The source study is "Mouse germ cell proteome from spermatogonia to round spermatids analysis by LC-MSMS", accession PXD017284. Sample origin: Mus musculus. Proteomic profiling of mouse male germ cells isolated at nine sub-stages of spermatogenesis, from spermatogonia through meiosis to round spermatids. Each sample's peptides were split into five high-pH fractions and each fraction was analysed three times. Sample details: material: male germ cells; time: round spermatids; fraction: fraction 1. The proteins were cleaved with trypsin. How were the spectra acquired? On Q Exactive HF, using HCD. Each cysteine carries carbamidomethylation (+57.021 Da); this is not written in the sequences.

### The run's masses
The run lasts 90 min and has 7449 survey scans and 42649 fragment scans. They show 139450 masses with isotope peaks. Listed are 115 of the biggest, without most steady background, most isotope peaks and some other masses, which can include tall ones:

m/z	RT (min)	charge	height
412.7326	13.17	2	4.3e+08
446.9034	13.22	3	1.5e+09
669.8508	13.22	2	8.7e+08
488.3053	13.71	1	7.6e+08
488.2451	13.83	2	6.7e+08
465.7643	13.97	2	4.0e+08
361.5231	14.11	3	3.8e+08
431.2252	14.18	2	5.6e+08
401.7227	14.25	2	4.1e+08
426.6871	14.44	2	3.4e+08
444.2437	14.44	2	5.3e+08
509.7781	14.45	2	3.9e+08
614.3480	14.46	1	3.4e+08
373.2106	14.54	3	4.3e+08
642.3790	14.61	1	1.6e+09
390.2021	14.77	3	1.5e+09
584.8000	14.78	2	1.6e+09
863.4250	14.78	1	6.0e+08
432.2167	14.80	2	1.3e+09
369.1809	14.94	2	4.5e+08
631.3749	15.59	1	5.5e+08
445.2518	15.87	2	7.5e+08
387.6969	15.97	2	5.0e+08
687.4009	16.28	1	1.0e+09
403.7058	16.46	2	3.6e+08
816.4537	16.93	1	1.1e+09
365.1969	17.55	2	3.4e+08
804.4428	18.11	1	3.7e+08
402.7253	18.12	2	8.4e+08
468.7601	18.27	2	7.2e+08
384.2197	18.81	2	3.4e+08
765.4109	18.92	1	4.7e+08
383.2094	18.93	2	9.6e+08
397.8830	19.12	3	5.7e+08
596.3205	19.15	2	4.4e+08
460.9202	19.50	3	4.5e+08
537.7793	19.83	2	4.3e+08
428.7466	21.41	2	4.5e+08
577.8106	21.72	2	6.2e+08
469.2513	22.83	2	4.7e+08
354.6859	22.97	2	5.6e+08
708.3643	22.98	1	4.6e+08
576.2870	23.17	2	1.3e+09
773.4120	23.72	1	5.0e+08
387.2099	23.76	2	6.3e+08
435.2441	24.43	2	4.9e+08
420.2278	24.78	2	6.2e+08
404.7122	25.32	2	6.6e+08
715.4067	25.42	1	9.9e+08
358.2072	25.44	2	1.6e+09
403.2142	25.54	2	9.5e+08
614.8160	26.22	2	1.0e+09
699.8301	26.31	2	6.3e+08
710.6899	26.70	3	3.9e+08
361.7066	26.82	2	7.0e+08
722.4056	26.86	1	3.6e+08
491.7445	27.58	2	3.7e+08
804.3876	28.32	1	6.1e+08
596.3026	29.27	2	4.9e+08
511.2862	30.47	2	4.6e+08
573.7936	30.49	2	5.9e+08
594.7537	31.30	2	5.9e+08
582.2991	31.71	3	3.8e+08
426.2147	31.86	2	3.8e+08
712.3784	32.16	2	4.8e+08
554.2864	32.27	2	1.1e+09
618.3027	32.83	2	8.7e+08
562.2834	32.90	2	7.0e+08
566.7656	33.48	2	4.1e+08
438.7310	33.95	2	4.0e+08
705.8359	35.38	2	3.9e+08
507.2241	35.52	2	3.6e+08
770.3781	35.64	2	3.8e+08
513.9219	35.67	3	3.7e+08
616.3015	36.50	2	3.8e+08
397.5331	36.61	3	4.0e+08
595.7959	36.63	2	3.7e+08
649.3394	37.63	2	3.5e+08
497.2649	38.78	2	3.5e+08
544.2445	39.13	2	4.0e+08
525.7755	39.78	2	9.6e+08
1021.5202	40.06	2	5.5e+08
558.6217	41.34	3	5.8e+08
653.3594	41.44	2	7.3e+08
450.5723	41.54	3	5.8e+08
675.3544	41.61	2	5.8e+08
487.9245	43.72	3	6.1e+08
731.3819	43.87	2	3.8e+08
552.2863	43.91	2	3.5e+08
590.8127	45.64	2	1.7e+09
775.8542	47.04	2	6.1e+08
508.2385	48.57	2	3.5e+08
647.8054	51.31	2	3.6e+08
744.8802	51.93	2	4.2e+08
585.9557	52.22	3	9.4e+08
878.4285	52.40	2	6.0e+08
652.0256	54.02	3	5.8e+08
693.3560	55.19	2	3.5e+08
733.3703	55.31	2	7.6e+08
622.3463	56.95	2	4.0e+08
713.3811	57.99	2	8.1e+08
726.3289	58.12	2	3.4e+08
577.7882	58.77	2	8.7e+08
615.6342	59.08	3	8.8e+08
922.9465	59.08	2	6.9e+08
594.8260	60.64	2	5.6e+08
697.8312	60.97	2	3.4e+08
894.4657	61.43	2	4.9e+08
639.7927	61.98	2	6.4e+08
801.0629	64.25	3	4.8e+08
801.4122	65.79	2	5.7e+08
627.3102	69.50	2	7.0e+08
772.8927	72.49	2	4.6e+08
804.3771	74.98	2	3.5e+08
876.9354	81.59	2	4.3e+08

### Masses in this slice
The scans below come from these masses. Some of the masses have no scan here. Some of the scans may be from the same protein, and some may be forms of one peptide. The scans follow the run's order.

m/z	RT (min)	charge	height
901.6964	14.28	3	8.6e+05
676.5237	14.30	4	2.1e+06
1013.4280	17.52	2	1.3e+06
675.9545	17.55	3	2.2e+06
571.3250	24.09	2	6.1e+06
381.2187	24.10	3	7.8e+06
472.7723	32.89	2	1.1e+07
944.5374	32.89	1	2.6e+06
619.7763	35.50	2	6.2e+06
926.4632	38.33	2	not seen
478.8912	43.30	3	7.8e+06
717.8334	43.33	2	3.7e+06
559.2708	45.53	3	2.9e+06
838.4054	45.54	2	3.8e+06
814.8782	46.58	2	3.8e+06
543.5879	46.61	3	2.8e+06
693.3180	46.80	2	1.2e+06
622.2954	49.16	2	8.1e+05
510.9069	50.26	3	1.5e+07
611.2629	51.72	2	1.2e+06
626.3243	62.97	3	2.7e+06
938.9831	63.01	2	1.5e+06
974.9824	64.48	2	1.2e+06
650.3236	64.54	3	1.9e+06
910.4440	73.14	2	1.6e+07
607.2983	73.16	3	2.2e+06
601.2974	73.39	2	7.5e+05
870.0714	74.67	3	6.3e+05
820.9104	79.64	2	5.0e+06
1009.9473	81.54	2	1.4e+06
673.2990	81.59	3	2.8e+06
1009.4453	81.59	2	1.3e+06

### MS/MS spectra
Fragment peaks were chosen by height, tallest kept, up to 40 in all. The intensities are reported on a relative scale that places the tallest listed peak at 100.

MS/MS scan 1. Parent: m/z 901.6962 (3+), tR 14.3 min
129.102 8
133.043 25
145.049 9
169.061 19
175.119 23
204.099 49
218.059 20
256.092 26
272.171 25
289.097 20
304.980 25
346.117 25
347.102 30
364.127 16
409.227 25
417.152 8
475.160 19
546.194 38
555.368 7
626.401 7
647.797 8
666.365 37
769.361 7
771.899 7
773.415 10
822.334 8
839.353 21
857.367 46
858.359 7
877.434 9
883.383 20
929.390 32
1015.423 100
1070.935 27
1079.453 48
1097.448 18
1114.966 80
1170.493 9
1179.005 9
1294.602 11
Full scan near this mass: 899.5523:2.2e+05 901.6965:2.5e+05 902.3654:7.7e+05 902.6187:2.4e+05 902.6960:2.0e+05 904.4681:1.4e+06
Rank 1: (ac)-SGCQAQGDCCSRPCGAQDKEHPR
Probability correct: 99%
Other possibilities: none
Annotation:
- 133.043: immonium C(cam)
- 169.061: b2-H2O+
- 175.119: y1+
- 218.059: GC internal
- 272.171: y2+
- 289.097: CQ internal
- 346.117: GCQ internal
- 347.102: b3+
- 409.227: y3+
- 417.152: GCQA internal
- 475.160: b4+
- 546.194: b5+
- 647.797: y11++
- 666.365: y5+
- 769.361: y13++
- 929.390: y15++
- 1015.423: y17++
- 1070.935: y18-NH3++
- 1079.453: y18++
- 1114.966: y19++
- 1170.493: y20-NH3++
- 1179.005: y20++
- 1294.602: y11+

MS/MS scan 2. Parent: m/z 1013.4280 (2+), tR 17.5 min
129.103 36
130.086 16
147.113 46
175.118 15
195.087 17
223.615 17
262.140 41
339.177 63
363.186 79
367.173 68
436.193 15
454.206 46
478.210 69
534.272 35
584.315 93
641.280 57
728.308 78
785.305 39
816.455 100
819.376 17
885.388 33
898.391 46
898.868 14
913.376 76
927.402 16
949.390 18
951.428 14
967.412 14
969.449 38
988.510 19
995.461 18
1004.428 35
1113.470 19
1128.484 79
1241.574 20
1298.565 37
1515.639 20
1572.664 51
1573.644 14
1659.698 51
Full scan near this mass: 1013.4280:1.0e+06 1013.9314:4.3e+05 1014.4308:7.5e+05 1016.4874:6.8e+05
Rank 1: ATGHSGGGCISQGQSYDTDK
Probability correct: 99%
Other possibilities: none
Annotation:
- 129.103: y1-H2O+
- 130.086: y1-NH3+
- 147.113: y1+
- 195.087: GH internal
- 262.140: y2+
- 339.177: a4+
- 363.186: y3+
- 367.173: b4+
- 436.193: b5-H2O+
- 454.206: b5+
- 478.210: y4+
- 641.280: y5+
- 728.308: y6+
- 785.305: b9+
- 898.391: b10+
- 898.868: y17++
- 913.376: y8+
- 927.402: y18++
- 967.412: b11-H2O+
- 1004.428: prec-H2O++
- 1113.470: b12+
- 1128.484: y10+
- 1241.574: y11+
- 1298.565: b14+
- 1515.639: y14+
- 1572.664: y15+
- 1659.698: y16+

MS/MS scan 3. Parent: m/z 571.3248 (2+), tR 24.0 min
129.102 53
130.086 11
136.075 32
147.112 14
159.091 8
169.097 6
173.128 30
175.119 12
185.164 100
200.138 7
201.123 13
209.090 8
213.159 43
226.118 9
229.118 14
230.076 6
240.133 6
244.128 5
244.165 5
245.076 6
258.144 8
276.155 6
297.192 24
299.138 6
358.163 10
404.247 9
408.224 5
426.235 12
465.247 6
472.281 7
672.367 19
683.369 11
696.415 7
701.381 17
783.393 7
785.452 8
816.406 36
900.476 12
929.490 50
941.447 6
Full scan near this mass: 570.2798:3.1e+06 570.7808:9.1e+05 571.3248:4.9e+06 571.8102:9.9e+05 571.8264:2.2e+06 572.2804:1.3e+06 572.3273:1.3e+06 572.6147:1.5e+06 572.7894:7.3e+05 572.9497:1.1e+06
Rank 1: LVIDEPAKEK
Probability correct: 99%
Other possibilities: none
Annotation:
- 129.102: y1-H2O+
- 130.086: y1-NH3+
- 147.112: y1+
- 169.097: PA internal
- 185.164: a2+
- 200.138: AK internal
- 201.123: ID-CO internal
- 213.159: b2+
- 229.118: ID internal
- 245.076: DE internal
- 258.144: y2-H2O+
- 276.155: y2+
- 297.192: PAK internal
- 404.247: y3+
- 426.235: EPAK internal
- 465.247: y8++
- 683.369: y6-H2O+
- 701.381: y6+
- 816.406: y7+
- 929.490: y8+

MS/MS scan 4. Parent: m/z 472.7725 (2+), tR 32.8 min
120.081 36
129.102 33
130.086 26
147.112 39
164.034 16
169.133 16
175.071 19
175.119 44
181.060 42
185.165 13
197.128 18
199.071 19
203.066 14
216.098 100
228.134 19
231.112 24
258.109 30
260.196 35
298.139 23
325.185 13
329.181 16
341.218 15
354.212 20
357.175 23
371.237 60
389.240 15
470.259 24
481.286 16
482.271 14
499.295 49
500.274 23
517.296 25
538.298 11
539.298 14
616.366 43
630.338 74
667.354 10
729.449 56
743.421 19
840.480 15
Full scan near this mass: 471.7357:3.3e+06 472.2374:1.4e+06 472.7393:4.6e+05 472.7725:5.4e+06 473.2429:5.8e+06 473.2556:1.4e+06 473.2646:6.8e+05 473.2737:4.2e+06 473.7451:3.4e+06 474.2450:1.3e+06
Rank 1: SQLVQELK
Probability correct: 99%
Other possibilities: none
Annotation:
- 129.102: y1-H2O+
- 130.086: y1-NH3+
- 147.112: y1+
- 199.071: b2-NH3+
- 216.098: b2+
- 228.134: VQ internal
- 258.109: QE internal
- 260.196: y2+
- 329.181: b3+
- 341.218: QLV internal
- 357.175: VQE internal
- 389.240: y3+
- 470.259: LVQE internal
- 500.274: y4-NH3+
- 517.296: y4+
- 538.298: b5-H2O+
- 616.366: y5+
- 729.449: y6+
- 840.480: y7-NH3+
Probable second peptide in the scan: DSLMQPVR (2+), giving y1+ 175.119, b2+ 203.066, y3+ 371.237, y4+ 499.295, y5+ 630.338, y6+ 743.421

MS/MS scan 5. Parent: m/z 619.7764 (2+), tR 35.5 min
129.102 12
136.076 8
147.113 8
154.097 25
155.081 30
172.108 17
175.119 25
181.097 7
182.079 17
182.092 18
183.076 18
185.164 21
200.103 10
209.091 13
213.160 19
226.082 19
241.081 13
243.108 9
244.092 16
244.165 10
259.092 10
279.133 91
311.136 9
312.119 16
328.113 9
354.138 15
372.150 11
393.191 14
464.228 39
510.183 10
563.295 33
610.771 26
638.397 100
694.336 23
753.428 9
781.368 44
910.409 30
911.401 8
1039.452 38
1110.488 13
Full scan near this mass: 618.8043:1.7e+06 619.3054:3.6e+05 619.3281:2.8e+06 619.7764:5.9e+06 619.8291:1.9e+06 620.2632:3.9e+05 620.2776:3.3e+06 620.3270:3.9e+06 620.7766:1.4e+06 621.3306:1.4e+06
Rank 1: QAEESMVASMR
Probability correct: 99%
Other possibilities: none
Annotation:
- 172.108: a2+
- 175.119: y1+
- 182.092: b2-H2O+
- 183.076: b2-NH3+
- 200.103: b2+
- 241.081: EE-H2O internal
- 259.092: EE internal
- 311.136: b3-H2O+
- 312.119: b3-NH3+
- 393.191: y3+
- 464.228: y4+
- 563.295: y5+
- 610.771: prec-H2O++
- 694.336: y6+
- 781.368: y7+
- 910.409: y8+
- 1039.452: y9+
- 1110.488: y10+

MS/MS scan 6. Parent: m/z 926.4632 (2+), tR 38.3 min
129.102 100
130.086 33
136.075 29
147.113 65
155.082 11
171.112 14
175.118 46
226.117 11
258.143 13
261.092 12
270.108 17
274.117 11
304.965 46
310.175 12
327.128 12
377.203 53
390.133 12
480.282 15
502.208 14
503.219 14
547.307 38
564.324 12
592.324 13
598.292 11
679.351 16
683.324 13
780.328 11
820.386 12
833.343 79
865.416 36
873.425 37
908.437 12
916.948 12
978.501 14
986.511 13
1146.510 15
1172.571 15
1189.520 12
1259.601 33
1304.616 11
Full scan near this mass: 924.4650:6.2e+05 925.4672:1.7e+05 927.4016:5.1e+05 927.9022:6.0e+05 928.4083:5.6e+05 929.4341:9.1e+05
Rank 1: VALGNHSADLGPGDAVTEK with an M+1 precursor
Probability correct: 90%
Other possibilities: none
Annotation:
- 129.102: y1-H2O+
- 130.086: y1-NH3+
- 147.113: y1+
- 155.082: GP internal
- 171.112: b2+
- 258.143: y2-H2O+
- 270.108: PGD internal
- 327.128: GPGD internal
- 377.203: y3+
- 547.307: y5+
- 564.324: a6+
- 592.324: b6+
- 679.351: b7+
- 865.416: b9+
- 873.425: y9+
- 916.948: prec-H2O++
- 978.501: b10+
- 986.511: y10+
- 1172.571: y12+
- 1259.601: y13+
- 1304.616: b14+

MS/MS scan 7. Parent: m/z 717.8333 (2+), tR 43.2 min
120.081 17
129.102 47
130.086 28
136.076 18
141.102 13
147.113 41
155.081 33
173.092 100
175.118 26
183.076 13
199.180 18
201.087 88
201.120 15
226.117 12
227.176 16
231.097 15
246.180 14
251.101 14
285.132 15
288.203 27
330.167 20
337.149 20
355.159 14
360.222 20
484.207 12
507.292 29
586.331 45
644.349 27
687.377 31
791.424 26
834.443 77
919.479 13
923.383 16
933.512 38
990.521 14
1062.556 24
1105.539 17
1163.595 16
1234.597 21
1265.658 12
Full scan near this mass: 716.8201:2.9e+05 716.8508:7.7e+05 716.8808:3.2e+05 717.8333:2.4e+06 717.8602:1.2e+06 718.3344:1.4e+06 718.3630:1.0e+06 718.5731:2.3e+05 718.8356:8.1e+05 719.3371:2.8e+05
Rank 1: AEEDAQFHFNVK
Probability correct: 99%
Other possibilities: none
Annotation:
- 120.081: immonium F
- 129.102: y1-H2O+
- 130.086: y1-NH3+
- 147.113: y1+
- 173.092: a2+
- 183.076: b2-H2O+
- 201.087: b2+
- 246.180: y2+
- 285.132: FH internal
- 360.222: y3+
- 507.292: y4+
- 644.349: y5+
- 791.424: y6+
- 919.479: y7+
- 990.521: y8+
- 1105.539: y9+
- 1234.597: y10+
Probable second peptide in the scan: EAATEVFTPVQSR (2+), giving y1+ 175.118, y5+ 586.331, y6+ 687.377, y7+ 834.443, y8+ 933.512, y9+ 1062.556

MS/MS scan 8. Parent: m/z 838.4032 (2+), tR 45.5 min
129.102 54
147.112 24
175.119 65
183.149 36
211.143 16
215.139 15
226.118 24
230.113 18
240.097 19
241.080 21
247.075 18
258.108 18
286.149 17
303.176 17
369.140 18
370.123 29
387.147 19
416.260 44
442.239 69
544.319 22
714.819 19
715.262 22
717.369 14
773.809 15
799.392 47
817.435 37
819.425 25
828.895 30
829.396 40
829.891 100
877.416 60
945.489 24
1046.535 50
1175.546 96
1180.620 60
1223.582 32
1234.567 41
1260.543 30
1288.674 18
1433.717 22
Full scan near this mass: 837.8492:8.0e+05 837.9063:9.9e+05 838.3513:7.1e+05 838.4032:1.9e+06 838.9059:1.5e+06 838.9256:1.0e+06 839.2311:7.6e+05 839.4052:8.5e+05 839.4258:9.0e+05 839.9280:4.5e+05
Rank 1: RIGDELDSNMELQR
Probability correct: 90%
Other possibilities: none
Annotation:
- 175.119: y1+
- 286.149: y2-NH3+
- 303.176: y2+
- 416.260: y3+
- 442.239: b4+
- 799.392: b7+
- 829.396: prec-H2O++
- 829.891: prec-NH3++
- 877.416: y7+
- 1234.567: y10+
- 1260.543: b11+
Probable second peptide in the scan: QEELETQCIQLQR (2+), giving b2+ 258.108, b3+ 387.147, y4+ 544.319, y6+ 817.435, y7+ 945.489, y8+ 1046.535

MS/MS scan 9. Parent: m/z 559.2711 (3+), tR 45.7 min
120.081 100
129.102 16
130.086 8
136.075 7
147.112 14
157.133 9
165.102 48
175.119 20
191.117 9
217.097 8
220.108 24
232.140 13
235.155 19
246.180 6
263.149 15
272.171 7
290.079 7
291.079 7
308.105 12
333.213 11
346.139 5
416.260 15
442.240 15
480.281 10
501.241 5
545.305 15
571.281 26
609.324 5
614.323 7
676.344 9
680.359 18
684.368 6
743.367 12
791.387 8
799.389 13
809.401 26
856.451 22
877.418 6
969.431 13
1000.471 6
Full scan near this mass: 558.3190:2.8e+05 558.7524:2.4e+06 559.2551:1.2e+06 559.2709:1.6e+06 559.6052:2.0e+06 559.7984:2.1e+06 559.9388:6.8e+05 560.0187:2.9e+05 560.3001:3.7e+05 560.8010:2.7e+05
Same neutral mass as scan 8, at another charge and at about the same time. Recurring here: that scan's b4+, b7+, y1+, y3+ and y7+.
Rank 1: RIGDELDSNMELQR
Probability correct: 99%
Other possibilities: none
Annotation:
- 175.119: y1+
- 416.260: y3+
- 442.240: b4+
- 545.305: y4+
- 571.281: b5+
- 676.344: y5+
- 684.368: b6+
- 799.389: b7+
- 877.418: y7+
- 1000.471: b9+

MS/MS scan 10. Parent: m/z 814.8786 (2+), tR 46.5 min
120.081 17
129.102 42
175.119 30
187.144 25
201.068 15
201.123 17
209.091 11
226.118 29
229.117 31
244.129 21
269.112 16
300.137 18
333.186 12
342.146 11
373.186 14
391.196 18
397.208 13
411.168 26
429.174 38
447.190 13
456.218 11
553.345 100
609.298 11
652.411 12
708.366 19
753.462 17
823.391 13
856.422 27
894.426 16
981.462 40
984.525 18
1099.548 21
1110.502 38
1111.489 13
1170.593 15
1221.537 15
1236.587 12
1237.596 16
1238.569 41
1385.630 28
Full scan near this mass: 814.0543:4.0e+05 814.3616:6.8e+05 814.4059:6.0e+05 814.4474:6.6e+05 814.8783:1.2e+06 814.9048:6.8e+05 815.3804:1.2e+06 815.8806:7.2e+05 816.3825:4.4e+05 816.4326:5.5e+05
Rank 1: DKFQESADVFEASR
Probability correct: 99%
Other possibilities: none
Annotation:
- 120.081: immonium F
- 175.119: y1+
- 226.118: b2-H2O+
- 244.129: b2+
- 333.186: y3+
- 373.186: b3-H2O+
- 391.196: b3+
- 609.298: y5+
- 708.366: y6+
- 823.391: y7+
- 894.426: y8+
- 981.462: y9+
- 1110.502: y10+
- 1221.537: y11-NH3+
- 1238.569: y11+
- 1385.630: y12+

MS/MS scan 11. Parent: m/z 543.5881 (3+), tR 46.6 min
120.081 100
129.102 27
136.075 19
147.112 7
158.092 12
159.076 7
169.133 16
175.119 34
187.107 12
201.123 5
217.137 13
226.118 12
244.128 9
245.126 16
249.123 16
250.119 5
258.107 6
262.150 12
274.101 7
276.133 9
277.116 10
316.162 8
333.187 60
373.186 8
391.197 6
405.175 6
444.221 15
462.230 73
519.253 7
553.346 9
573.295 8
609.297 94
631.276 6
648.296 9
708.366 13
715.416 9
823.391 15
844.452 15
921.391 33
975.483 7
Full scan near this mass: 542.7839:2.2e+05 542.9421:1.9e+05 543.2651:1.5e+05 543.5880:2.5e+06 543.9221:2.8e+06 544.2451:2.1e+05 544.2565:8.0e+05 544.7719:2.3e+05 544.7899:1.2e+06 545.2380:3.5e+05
Same neutral mass as scan 10, at another charge and at about the same time. Recurring here: scan 10's b2+, b3+, y1+, y3+, y5+, y6+ and y7+.
Rank 1: DKFQESADVFEASR
Probability correct: 99%
Other possibilities: none
Annotation:
- 120.081: immonium F
- 158.092: y1-NH3+
- 159.076: SA internal
- 175.119: y1+
- 226.118: b2-H2O+
- 244.128: b2+
- 245.126: y2-NH3+
- 249.123: FE-CO internal
- 258.107: QE internal
- 262.150: y2+
- 274.101: SAD internal
- 276.133: FQ internal
- 277.116: FE internal
- 316.162: y3-NH3+
- 333.187: y3+
- 373.186: b3-H2O+
- 391.197: b3+
- 405.175: FQE internal
- 444.221: y4-H2O+
- 462.230: y4+
- 519.253: b4+
- 609.297: y5+
- 631.276: b5-NH3+
- 648.296: b5+
- 708.366: y6+
- 823.391: y7+
- 921.391: b8+

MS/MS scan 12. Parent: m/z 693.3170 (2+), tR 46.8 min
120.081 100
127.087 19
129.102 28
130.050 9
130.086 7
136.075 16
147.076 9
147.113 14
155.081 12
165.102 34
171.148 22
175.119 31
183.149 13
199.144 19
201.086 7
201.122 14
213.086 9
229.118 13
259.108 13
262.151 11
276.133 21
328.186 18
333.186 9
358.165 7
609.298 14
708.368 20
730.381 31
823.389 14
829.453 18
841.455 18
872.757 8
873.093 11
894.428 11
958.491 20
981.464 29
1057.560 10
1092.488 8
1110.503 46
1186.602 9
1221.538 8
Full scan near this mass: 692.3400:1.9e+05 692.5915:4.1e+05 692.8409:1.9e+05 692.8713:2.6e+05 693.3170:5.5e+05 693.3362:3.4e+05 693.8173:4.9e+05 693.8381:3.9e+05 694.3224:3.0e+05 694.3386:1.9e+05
Against scan 11, the neutral mass is about 243.12 Da lighter. Shared peaks include that scan's y1+, y2+, y3+, y5+, y6+ and y7+. Shifted by that mass: that scan's b4+ to 276.133 (b2+ here).
Rank 1: FQESADVFEASR
Probability correct: 99%
Other possibilities: none
Annotation:
- 120.081: immonium F
- 175.119: y1+
- 201.086: EA internal
- 259.108: b2-NH3+
- 262.151: y2+
- 276.133: b2+
- 333.186: y3+
- 609.298: y5+
- 708.368: y6+
- 823.389: y7+
- 894.428: y8+
- 981.464: y9+
- 1092.488: y10-H2O+
- 1110.503: y10+
- 1221.538: y11-NH3+

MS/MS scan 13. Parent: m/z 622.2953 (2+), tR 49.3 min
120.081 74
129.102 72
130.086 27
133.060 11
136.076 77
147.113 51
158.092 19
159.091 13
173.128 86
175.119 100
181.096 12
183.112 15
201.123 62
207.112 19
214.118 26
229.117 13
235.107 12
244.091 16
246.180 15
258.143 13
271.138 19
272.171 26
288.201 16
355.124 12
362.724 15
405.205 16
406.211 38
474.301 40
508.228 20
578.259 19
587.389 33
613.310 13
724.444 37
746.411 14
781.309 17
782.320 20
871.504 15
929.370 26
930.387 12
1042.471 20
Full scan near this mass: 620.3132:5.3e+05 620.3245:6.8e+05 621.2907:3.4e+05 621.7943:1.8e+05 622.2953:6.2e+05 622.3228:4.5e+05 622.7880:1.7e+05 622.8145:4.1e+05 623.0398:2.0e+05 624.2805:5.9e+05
Rank 1: LSSFESMTDVK
Probability correct: 90%
Other possibilities: none
Annotation:
- 120.081: immonium F
- 129.102: y1-H2O+
- 130.086: y1-NH3+
- 147.113: y1+
- 173.128: a2+
- 183.112: b2-H2O+
- 201.123: b2+
- 246.180: y2+

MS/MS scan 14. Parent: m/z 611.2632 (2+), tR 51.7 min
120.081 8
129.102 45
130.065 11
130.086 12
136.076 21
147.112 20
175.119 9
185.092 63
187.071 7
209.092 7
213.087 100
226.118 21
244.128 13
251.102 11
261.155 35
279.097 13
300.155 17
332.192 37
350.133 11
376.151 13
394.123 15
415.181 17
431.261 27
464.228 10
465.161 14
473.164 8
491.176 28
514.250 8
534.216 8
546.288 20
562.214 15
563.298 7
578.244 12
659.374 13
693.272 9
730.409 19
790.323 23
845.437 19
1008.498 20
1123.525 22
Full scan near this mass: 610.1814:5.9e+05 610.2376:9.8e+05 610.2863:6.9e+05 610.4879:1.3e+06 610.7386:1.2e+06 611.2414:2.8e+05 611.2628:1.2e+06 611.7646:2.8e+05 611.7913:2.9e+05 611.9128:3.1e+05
Compared with scan 5, the neutral mass is about 17.03 Da lighter. Shared peaks include that scan's y1+, y4+ and y5+.
Rank 1: (pyro)-QAEESMVASMR
Probability correct: 75%
Other possibilities: DYADCHEALK - 10%; other - 15%
Annotation (best match):
- 175.119: y1+
- 464.228: y4+
- 563.298: y5+

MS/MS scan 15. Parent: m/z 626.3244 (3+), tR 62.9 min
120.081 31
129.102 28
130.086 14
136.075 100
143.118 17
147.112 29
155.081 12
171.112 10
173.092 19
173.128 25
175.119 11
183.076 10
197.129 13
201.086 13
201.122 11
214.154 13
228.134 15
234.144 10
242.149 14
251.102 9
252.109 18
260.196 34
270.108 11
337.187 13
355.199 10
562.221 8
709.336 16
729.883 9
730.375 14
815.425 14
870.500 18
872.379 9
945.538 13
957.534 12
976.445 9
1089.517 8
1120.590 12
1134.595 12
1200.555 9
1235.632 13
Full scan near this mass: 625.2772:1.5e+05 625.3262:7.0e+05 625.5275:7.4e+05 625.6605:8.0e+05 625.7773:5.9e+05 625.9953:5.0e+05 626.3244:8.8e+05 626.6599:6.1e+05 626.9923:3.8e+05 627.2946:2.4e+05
Rank 1: EASIQIDYSPLREDLK
Probability correct: 90%
Other possibilities: none
Annotation:
- 129.102: y1-H2O+
- 130.086: y1-NH3+
- 136.075: immonium Y
- 147.112: y1+
- 173.092: a2+
- 173.128: SI-CO internal
- 183.076: b2-H2O+
- 201.086: b2+
- 201.122: SI internal
- 214.154: IQ-CO internal
- 242.149: IQ internal
- 251.102: YS internal
- 260.196: y2+
- 270.108: b3-H2O+
- 729.883: y12-H2O++
- 730.375: y12-NH3++
- 870.500: y7+
- 957.534: y8+
- 1120.590: y9+
- 1235.632: y10+

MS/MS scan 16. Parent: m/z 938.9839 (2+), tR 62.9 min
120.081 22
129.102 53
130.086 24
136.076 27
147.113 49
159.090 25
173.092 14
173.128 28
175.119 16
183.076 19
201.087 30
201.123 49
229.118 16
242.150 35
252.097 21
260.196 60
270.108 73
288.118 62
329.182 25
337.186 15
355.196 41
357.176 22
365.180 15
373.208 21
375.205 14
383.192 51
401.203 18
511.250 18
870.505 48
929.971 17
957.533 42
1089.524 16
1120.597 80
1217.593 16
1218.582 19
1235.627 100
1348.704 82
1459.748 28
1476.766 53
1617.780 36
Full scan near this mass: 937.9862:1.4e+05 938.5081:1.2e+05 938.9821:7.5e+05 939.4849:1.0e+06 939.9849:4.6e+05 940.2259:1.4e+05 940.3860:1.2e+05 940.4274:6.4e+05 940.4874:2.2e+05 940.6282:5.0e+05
Same neutral mass as scan 15, in a different charge state and at about the same time. Shared peaks include that scan's b2+, y1+, y2+, y7+, y8+, y9+ and y10+.
Rank 1: EASIQIDYSPLREDLK
Probability correct: 99%
Other possibilities: none
Annotation:
- 129.102: y1-H2O+
- 130.086: y1-NH3+
- 136.076: immonium Y
- 147.113: y1+
- 173.092: a2+
- 173.128: SI-CO internal
- 183.076: b2-H2O+
- 201.087: b2+
- 201.123: SI internal
- 229.118: ID internal
- 242.150: IQ internal
- 260.196: y2+
- 270.108: b3-H2O+
- 288.118: b3+
- 329.182: SIQ internal
- 357.176: QID internal
- 373.208: a4+
- 383.192: b4-H2O+
- 401.203: b4+
- 511.250: b5-H2O+
- 870.505: y7+
- 929.971: prec-H2O++
- 957.533: y8+
- 1120.597: y9+
- 1217.593: b11+
- 1218.582: y10-NH3+
- 1235.627: y10+
- 1348.704: y11+
- 1459.748: y12-NH3+
- 1476.766: y12+
- 1617.780: b14+

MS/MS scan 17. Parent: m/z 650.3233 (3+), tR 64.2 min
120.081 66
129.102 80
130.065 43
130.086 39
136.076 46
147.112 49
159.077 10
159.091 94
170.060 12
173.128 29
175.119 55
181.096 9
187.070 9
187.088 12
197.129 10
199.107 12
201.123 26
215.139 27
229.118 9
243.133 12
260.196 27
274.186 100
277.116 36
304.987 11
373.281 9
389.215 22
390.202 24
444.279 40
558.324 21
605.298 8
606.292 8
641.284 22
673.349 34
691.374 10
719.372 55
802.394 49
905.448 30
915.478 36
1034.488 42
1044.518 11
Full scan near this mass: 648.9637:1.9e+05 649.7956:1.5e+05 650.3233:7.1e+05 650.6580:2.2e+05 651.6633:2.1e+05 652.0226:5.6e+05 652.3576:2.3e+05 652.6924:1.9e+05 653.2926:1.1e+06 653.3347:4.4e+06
Rank 1: KGFSEGLWEIEN(deam)NPTVK
Probability correct: 95%
Other possibilities: KGFSEGLWEIENN(deam)PTVK - 5%
Annotation (best match):
- 120.081: immonium F
- 129.102: y1-H2O+
- 130.086: y1-NH3+
- 147.112: y1+
- 159.077: EG-CO internal
- 159.091: immonium W
- 173.128: TV-CO internal
- 181.096: PT-H2O internal
- 187.070: EG internal
- 199.107: PT internal
- 201.123: TV internal
- 215.139: EI-CO internal
- 243.133: EI internal
- 444.279: y4+
- 558.324: y5+
- 606.292: b6+
- 673.349: y6+
- 691.374: a7+
- 719.372: b7+
- 802.394: y7+
- 905.448: b8+
- 915.478: y8+
- 1034.488: b9+
- 1044.518: y9+

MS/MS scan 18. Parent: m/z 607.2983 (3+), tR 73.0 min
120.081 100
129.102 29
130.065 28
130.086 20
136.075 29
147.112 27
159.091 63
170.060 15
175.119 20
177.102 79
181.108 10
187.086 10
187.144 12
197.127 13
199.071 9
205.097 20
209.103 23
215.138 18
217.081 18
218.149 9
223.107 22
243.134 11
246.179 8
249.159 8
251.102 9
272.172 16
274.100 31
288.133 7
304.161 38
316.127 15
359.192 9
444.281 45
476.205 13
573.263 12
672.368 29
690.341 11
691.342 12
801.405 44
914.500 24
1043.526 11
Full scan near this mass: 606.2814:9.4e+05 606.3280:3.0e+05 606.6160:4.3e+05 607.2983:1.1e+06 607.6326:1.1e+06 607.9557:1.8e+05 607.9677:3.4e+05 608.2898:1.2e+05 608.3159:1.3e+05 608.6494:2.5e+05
Rank 1: GFSEGLWEIENNPTVK
Probability correct: 99%
Other possibilities: none
Annotation:
- 120.081: immonium F
- 129.102: y1-H2O+
- 130.086: y1-NH3+
- 147.112: y1+
- 159.091: immonium W
- 177.102: a2+
- 187.086: b2-H2O+
- 199.071: SE-H2O internal
- 205.097: b2+
- 215.138: EI-CO internal
- 217.081: SE internal
- 243.134: EI internal
- 246.179: y2+
- 274.100: SEG internal
- 288.133: WE-CO internal
- 316.127: WE internal
- 444.281: y4+
- 573.263: b6-H2O+
- 672.368: y6+
- 801.405: y7+
- 914.500: y8+
- 1043.526: y9+

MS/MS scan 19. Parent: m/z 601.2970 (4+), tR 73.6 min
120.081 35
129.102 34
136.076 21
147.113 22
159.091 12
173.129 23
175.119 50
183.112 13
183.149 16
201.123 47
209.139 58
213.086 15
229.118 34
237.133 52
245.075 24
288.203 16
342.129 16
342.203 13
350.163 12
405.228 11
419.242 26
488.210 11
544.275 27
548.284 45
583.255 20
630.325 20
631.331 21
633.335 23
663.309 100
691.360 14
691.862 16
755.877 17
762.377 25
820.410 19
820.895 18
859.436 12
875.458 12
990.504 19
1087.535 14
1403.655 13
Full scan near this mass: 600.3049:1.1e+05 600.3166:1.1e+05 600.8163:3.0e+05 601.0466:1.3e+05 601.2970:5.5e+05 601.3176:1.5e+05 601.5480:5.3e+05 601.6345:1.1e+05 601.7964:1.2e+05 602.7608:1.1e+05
Rank 1: not identified

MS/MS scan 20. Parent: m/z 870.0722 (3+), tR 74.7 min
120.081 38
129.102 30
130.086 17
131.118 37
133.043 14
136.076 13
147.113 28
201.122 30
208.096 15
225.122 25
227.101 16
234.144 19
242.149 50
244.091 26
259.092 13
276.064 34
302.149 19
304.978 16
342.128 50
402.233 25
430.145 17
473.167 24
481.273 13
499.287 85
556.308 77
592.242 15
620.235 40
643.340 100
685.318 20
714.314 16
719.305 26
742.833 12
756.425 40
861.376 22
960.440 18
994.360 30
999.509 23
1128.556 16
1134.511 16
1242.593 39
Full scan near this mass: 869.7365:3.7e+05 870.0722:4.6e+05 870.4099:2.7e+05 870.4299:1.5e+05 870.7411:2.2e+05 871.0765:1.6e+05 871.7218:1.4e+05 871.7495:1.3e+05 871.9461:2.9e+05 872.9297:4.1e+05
Rank 1: IQPEDM(ox)FVCDINEQDISGPPASK with an M+2 precursor
Probability correct: 90%
Other possibilities: none
Annotation:
- 120.081: immonium F
- 129.102: y1-H2O+
- 130.086: y1-NH3+
- 133.043: immonium C(cam)
- 147.113: y1+
- 201.122: IS internal
- 225.122: b2-NH3+
- 227.101: PE internal
- 234.144: y2+
- 242.149: b2+
- 244.091: NE internal
- 276.064: CD internal
- 342.128: PED internal
- 402.233: y4+
- 481.273: y5-H2O+
- 499.287: y5+
- 556.308: y6+
- 643.340: y7+
- 756.425: y8+
- 999.509: y10+
- 1128.556: y11+
- 1242.593: y12+

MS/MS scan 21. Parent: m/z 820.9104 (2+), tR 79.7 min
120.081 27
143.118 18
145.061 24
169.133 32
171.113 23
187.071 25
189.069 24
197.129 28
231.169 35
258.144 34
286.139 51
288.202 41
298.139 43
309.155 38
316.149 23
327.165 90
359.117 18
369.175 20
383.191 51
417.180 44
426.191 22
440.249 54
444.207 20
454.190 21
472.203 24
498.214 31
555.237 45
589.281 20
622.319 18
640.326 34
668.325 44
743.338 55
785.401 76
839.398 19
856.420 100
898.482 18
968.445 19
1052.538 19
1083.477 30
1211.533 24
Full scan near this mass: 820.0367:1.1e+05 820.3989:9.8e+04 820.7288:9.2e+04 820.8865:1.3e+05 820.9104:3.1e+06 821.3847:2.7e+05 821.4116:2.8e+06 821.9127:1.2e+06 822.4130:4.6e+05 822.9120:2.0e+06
Rank 1: MGLDPTQLPVGEN(deam)GIV
Probability correct: 85%
Other possibilities: other - 15%
Annotation:
- 189.069: b2+
- 231.169: y2+
- 286.139: GLD internal
- 309.155: PTQ-H2O internal
- 327.165: PTQ internal
- 359.117: GEN(deam)G internal
- 383.191: GLDP internal
- 417.180: b4+
- 440.249: PTQL internal
- 498.214: PVGEN(deam) internal
- 555.237: PVGEN(deam)G internal
- 589.281: y6+
- 743.338: b7+
- 785.401: y8+
- 839.398: b8-NH3+
- 856.420: b8+
- 898.482: y9+
- 1052.538: b10+

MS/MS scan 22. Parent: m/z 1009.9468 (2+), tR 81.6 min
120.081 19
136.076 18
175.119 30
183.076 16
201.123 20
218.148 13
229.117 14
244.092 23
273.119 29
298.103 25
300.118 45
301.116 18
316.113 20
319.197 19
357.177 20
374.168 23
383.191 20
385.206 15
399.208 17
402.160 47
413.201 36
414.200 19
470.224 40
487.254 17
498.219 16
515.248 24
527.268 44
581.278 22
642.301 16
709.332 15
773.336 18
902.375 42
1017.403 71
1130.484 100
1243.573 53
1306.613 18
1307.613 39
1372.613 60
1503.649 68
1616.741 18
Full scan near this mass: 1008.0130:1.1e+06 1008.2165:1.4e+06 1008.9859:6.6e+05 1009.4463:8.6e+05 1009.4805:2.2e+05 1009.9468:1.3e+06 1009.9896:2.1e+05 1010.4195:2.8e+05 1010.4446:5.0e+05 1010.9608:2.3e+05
Rank 1: TGNELMEILDEMDQSHR with an M+1 precursor
Probability correct: 99%
Other possibilities: none
Annotation:
- 175.119: y1+
- 201.123: LD-CO internal
- 229.117: LD internal
- 244.092: NE internal
- 273.119: b3+
- 301.116: GNE internal
- 357.177: NEL internal
- 374.168: a4+
- 399.208: y3+
- 402.160: b4+
- 414.200: GNEL internal
- 487.254: a5+
- 498.219: b5-NH3+
- 515.248: b5+
- 527.268: y4+
- 642.301: y5+
- 773.336: y6+
- 902.375: y7+
- 1017.403: y8+
- 1130.484: y9+
- 1243.573: y10+
- 1372.613: y11+
- 1503.649: y12+
- 1616.741: y13+

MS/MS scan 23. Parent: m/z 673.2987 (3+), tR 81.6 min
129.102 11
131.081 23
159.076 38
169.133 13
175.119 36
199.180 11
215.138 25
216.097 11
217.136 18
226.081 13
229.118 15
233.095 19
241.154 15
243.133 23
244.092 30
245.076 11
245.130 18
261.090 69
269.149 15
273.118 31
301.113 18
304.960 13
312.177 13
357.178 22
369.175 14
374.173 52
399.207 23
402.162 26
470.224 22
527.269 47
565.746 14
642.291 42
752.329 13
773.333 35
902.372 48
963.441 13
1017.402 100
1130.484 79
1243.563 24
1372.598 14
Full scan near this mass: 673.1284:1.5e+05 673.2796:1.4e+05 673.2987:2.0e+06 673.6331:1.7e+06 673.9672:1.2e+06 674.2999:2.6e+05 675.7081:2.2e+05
Rank 1: TGNELMEILDEMDQSHR
Probability correct: 99%
Other possibilities: none
Annotation:
- 131.081: a2+
- 159.076: b2+
- 175.119: y1+
- 215.138: EL-CO internal
- 216.097: QS internal
- 217.136: LM-CO internal
- 226.081: NE-H2O internal
- 229.118: LD internal
- 233.095: ME-CO internal
- 243.133: EL internal
- 244.092: NE internal
- 245.076: DE internal
- 245.130: LM internal
- 261.090: ME internal
- 273.118: b3+
- 301.113: GNE internal
- 312.177: y2+
- 357.178: NEL internal
- 374.173: ELM internal
- 399.207: y3+
- 402.162: b4+
- 527.269: y4+
- 565.746: y9++
- 642.291: y5+
- 752.329: y12++
- 773.333: y6+
- 902.372: y7+
- 1017.402: y8+
- 1130.484: y9+
- 1243.563: y10+
- 1372.598: y11+

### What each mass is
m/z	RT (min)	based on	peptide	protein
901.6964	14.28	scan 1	(ac)-SGCQAQGDCCSRPCGAQDKEHPR	Apip
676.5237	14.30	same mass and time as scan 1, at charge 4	(ac)-SGCQAQGDCCSRPCGAQDKEHPR	Apip
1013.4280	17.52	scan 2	ATGHSGGGCISQGQSYDTDK	Fn3krp
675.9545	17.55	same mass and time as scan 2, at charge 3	ATGHSGGGCISQGQSYDTDK	Fn3krp
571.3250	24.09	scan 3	LVIDEPAKEK	Hdgf
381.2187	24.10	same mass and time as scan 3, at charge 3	LVIDEPAKEK	Hdgf
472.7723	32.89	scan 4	SQLVQELK	Smc1b
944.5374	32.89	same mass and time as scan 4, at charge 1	SQLVQELK	Smc1b
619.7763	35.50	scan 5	QAEESMVASMR	Arfgap2
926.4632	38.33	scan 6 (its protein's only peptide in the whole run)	VALGNHSADLGPGDAVTEK with an M+1 precursor	Lyst (rests on one peptide)
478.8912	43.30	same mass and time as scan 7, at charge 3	AEEDAQFHFNVK	Smc1b
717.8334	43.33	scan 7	AEEDAQFHFNVK	Smc1b
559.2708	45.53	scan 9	RIGDELDSNMELQR	Bax
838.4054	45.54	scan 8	RIGDELDSNMELQR	Bax
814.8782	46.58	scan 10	DKFQESADVFEASR	Smc1b
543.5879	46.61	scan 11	DKFQESADVFEASR	Smc1b
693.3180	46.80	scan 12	FQESADVFEASR	Smc1b
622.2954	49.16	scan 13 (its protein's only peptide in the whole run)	LSSFESMTDVK	Lyst (rests on one peptide)
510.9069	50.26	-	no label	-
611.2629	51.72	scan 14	(pyro)-QAEESMVASMR (uncertain)	Arfgap2, if the peptide is right
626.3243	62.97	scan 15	EASIQIDYSPLREDLK	Smc1b
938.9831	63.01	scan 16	EASIQIDYSPLREDLK	Smc1b
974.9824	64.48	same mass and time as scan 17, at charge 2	KGFSEGLWEIEN(deam)NPTVK (site uncertain)	Hdgf
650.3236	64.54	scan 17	KGFSEGLWEIEN(deam)NPTVK (site uncertain)	Hdgf
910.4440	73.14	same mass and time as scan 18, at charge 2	GFSEGLWEIENNPTVK	Hdgf
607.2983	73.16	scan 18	GFSEGLWEIENNPTVK	Hdgf
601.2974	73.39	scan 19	no label	-
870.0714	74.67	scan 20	IQPEDM(ox)FVCDINEQDISGPPASK with an M+2 precursor	Apip
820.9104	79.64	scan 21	MGLDPTQLPVGEN(deam)GIV	Apip
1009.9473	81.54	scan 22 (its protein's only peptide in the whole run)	TGNELMEILDEMDQSHR with an M+1 precursor	Zftraf1 (rests on one peptide)
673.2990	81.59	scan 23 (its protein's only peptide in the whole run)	TGNELMEILDEMDQSHR	Zftraf1 (rests on one peptide)
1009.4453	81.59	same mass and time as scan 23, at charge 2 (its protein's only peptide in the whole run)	TGNELMEILDEMDQSHR	Zftraf1 (rests on one peptide)

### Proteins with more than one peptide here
- Scans 1, 20 and 21: 3 peptides of Methylthioribulose-1-phosphate dehydratase (Apip, Q9WVQ5). These scans cover residues 2-24, 67-89 and 226-241 of its 241 residues.
- Scans 3, 17 and 18: 3 peptides of Hepatoma-derived growth factor (Hdgf, P51859). These scans cover residues 80-96 and 139-148 of its 237 residues.
- Scans 4, 7, 10, 11, 12, 15 and 16: 5 peptides of Structural maintenance of chromosomes protein 1B (Smc1b, Q920F6). These scans cover residues 178-189, 679-686, 971-986 and 1031-1044 of its 1248 residues.
- Scans 6 and 13: 2 peptides of Lysosomal-trafficking regulator (Lyst, P97412). These scans cover residues 1160-1178 and 3268-3278 of its 3788 residues.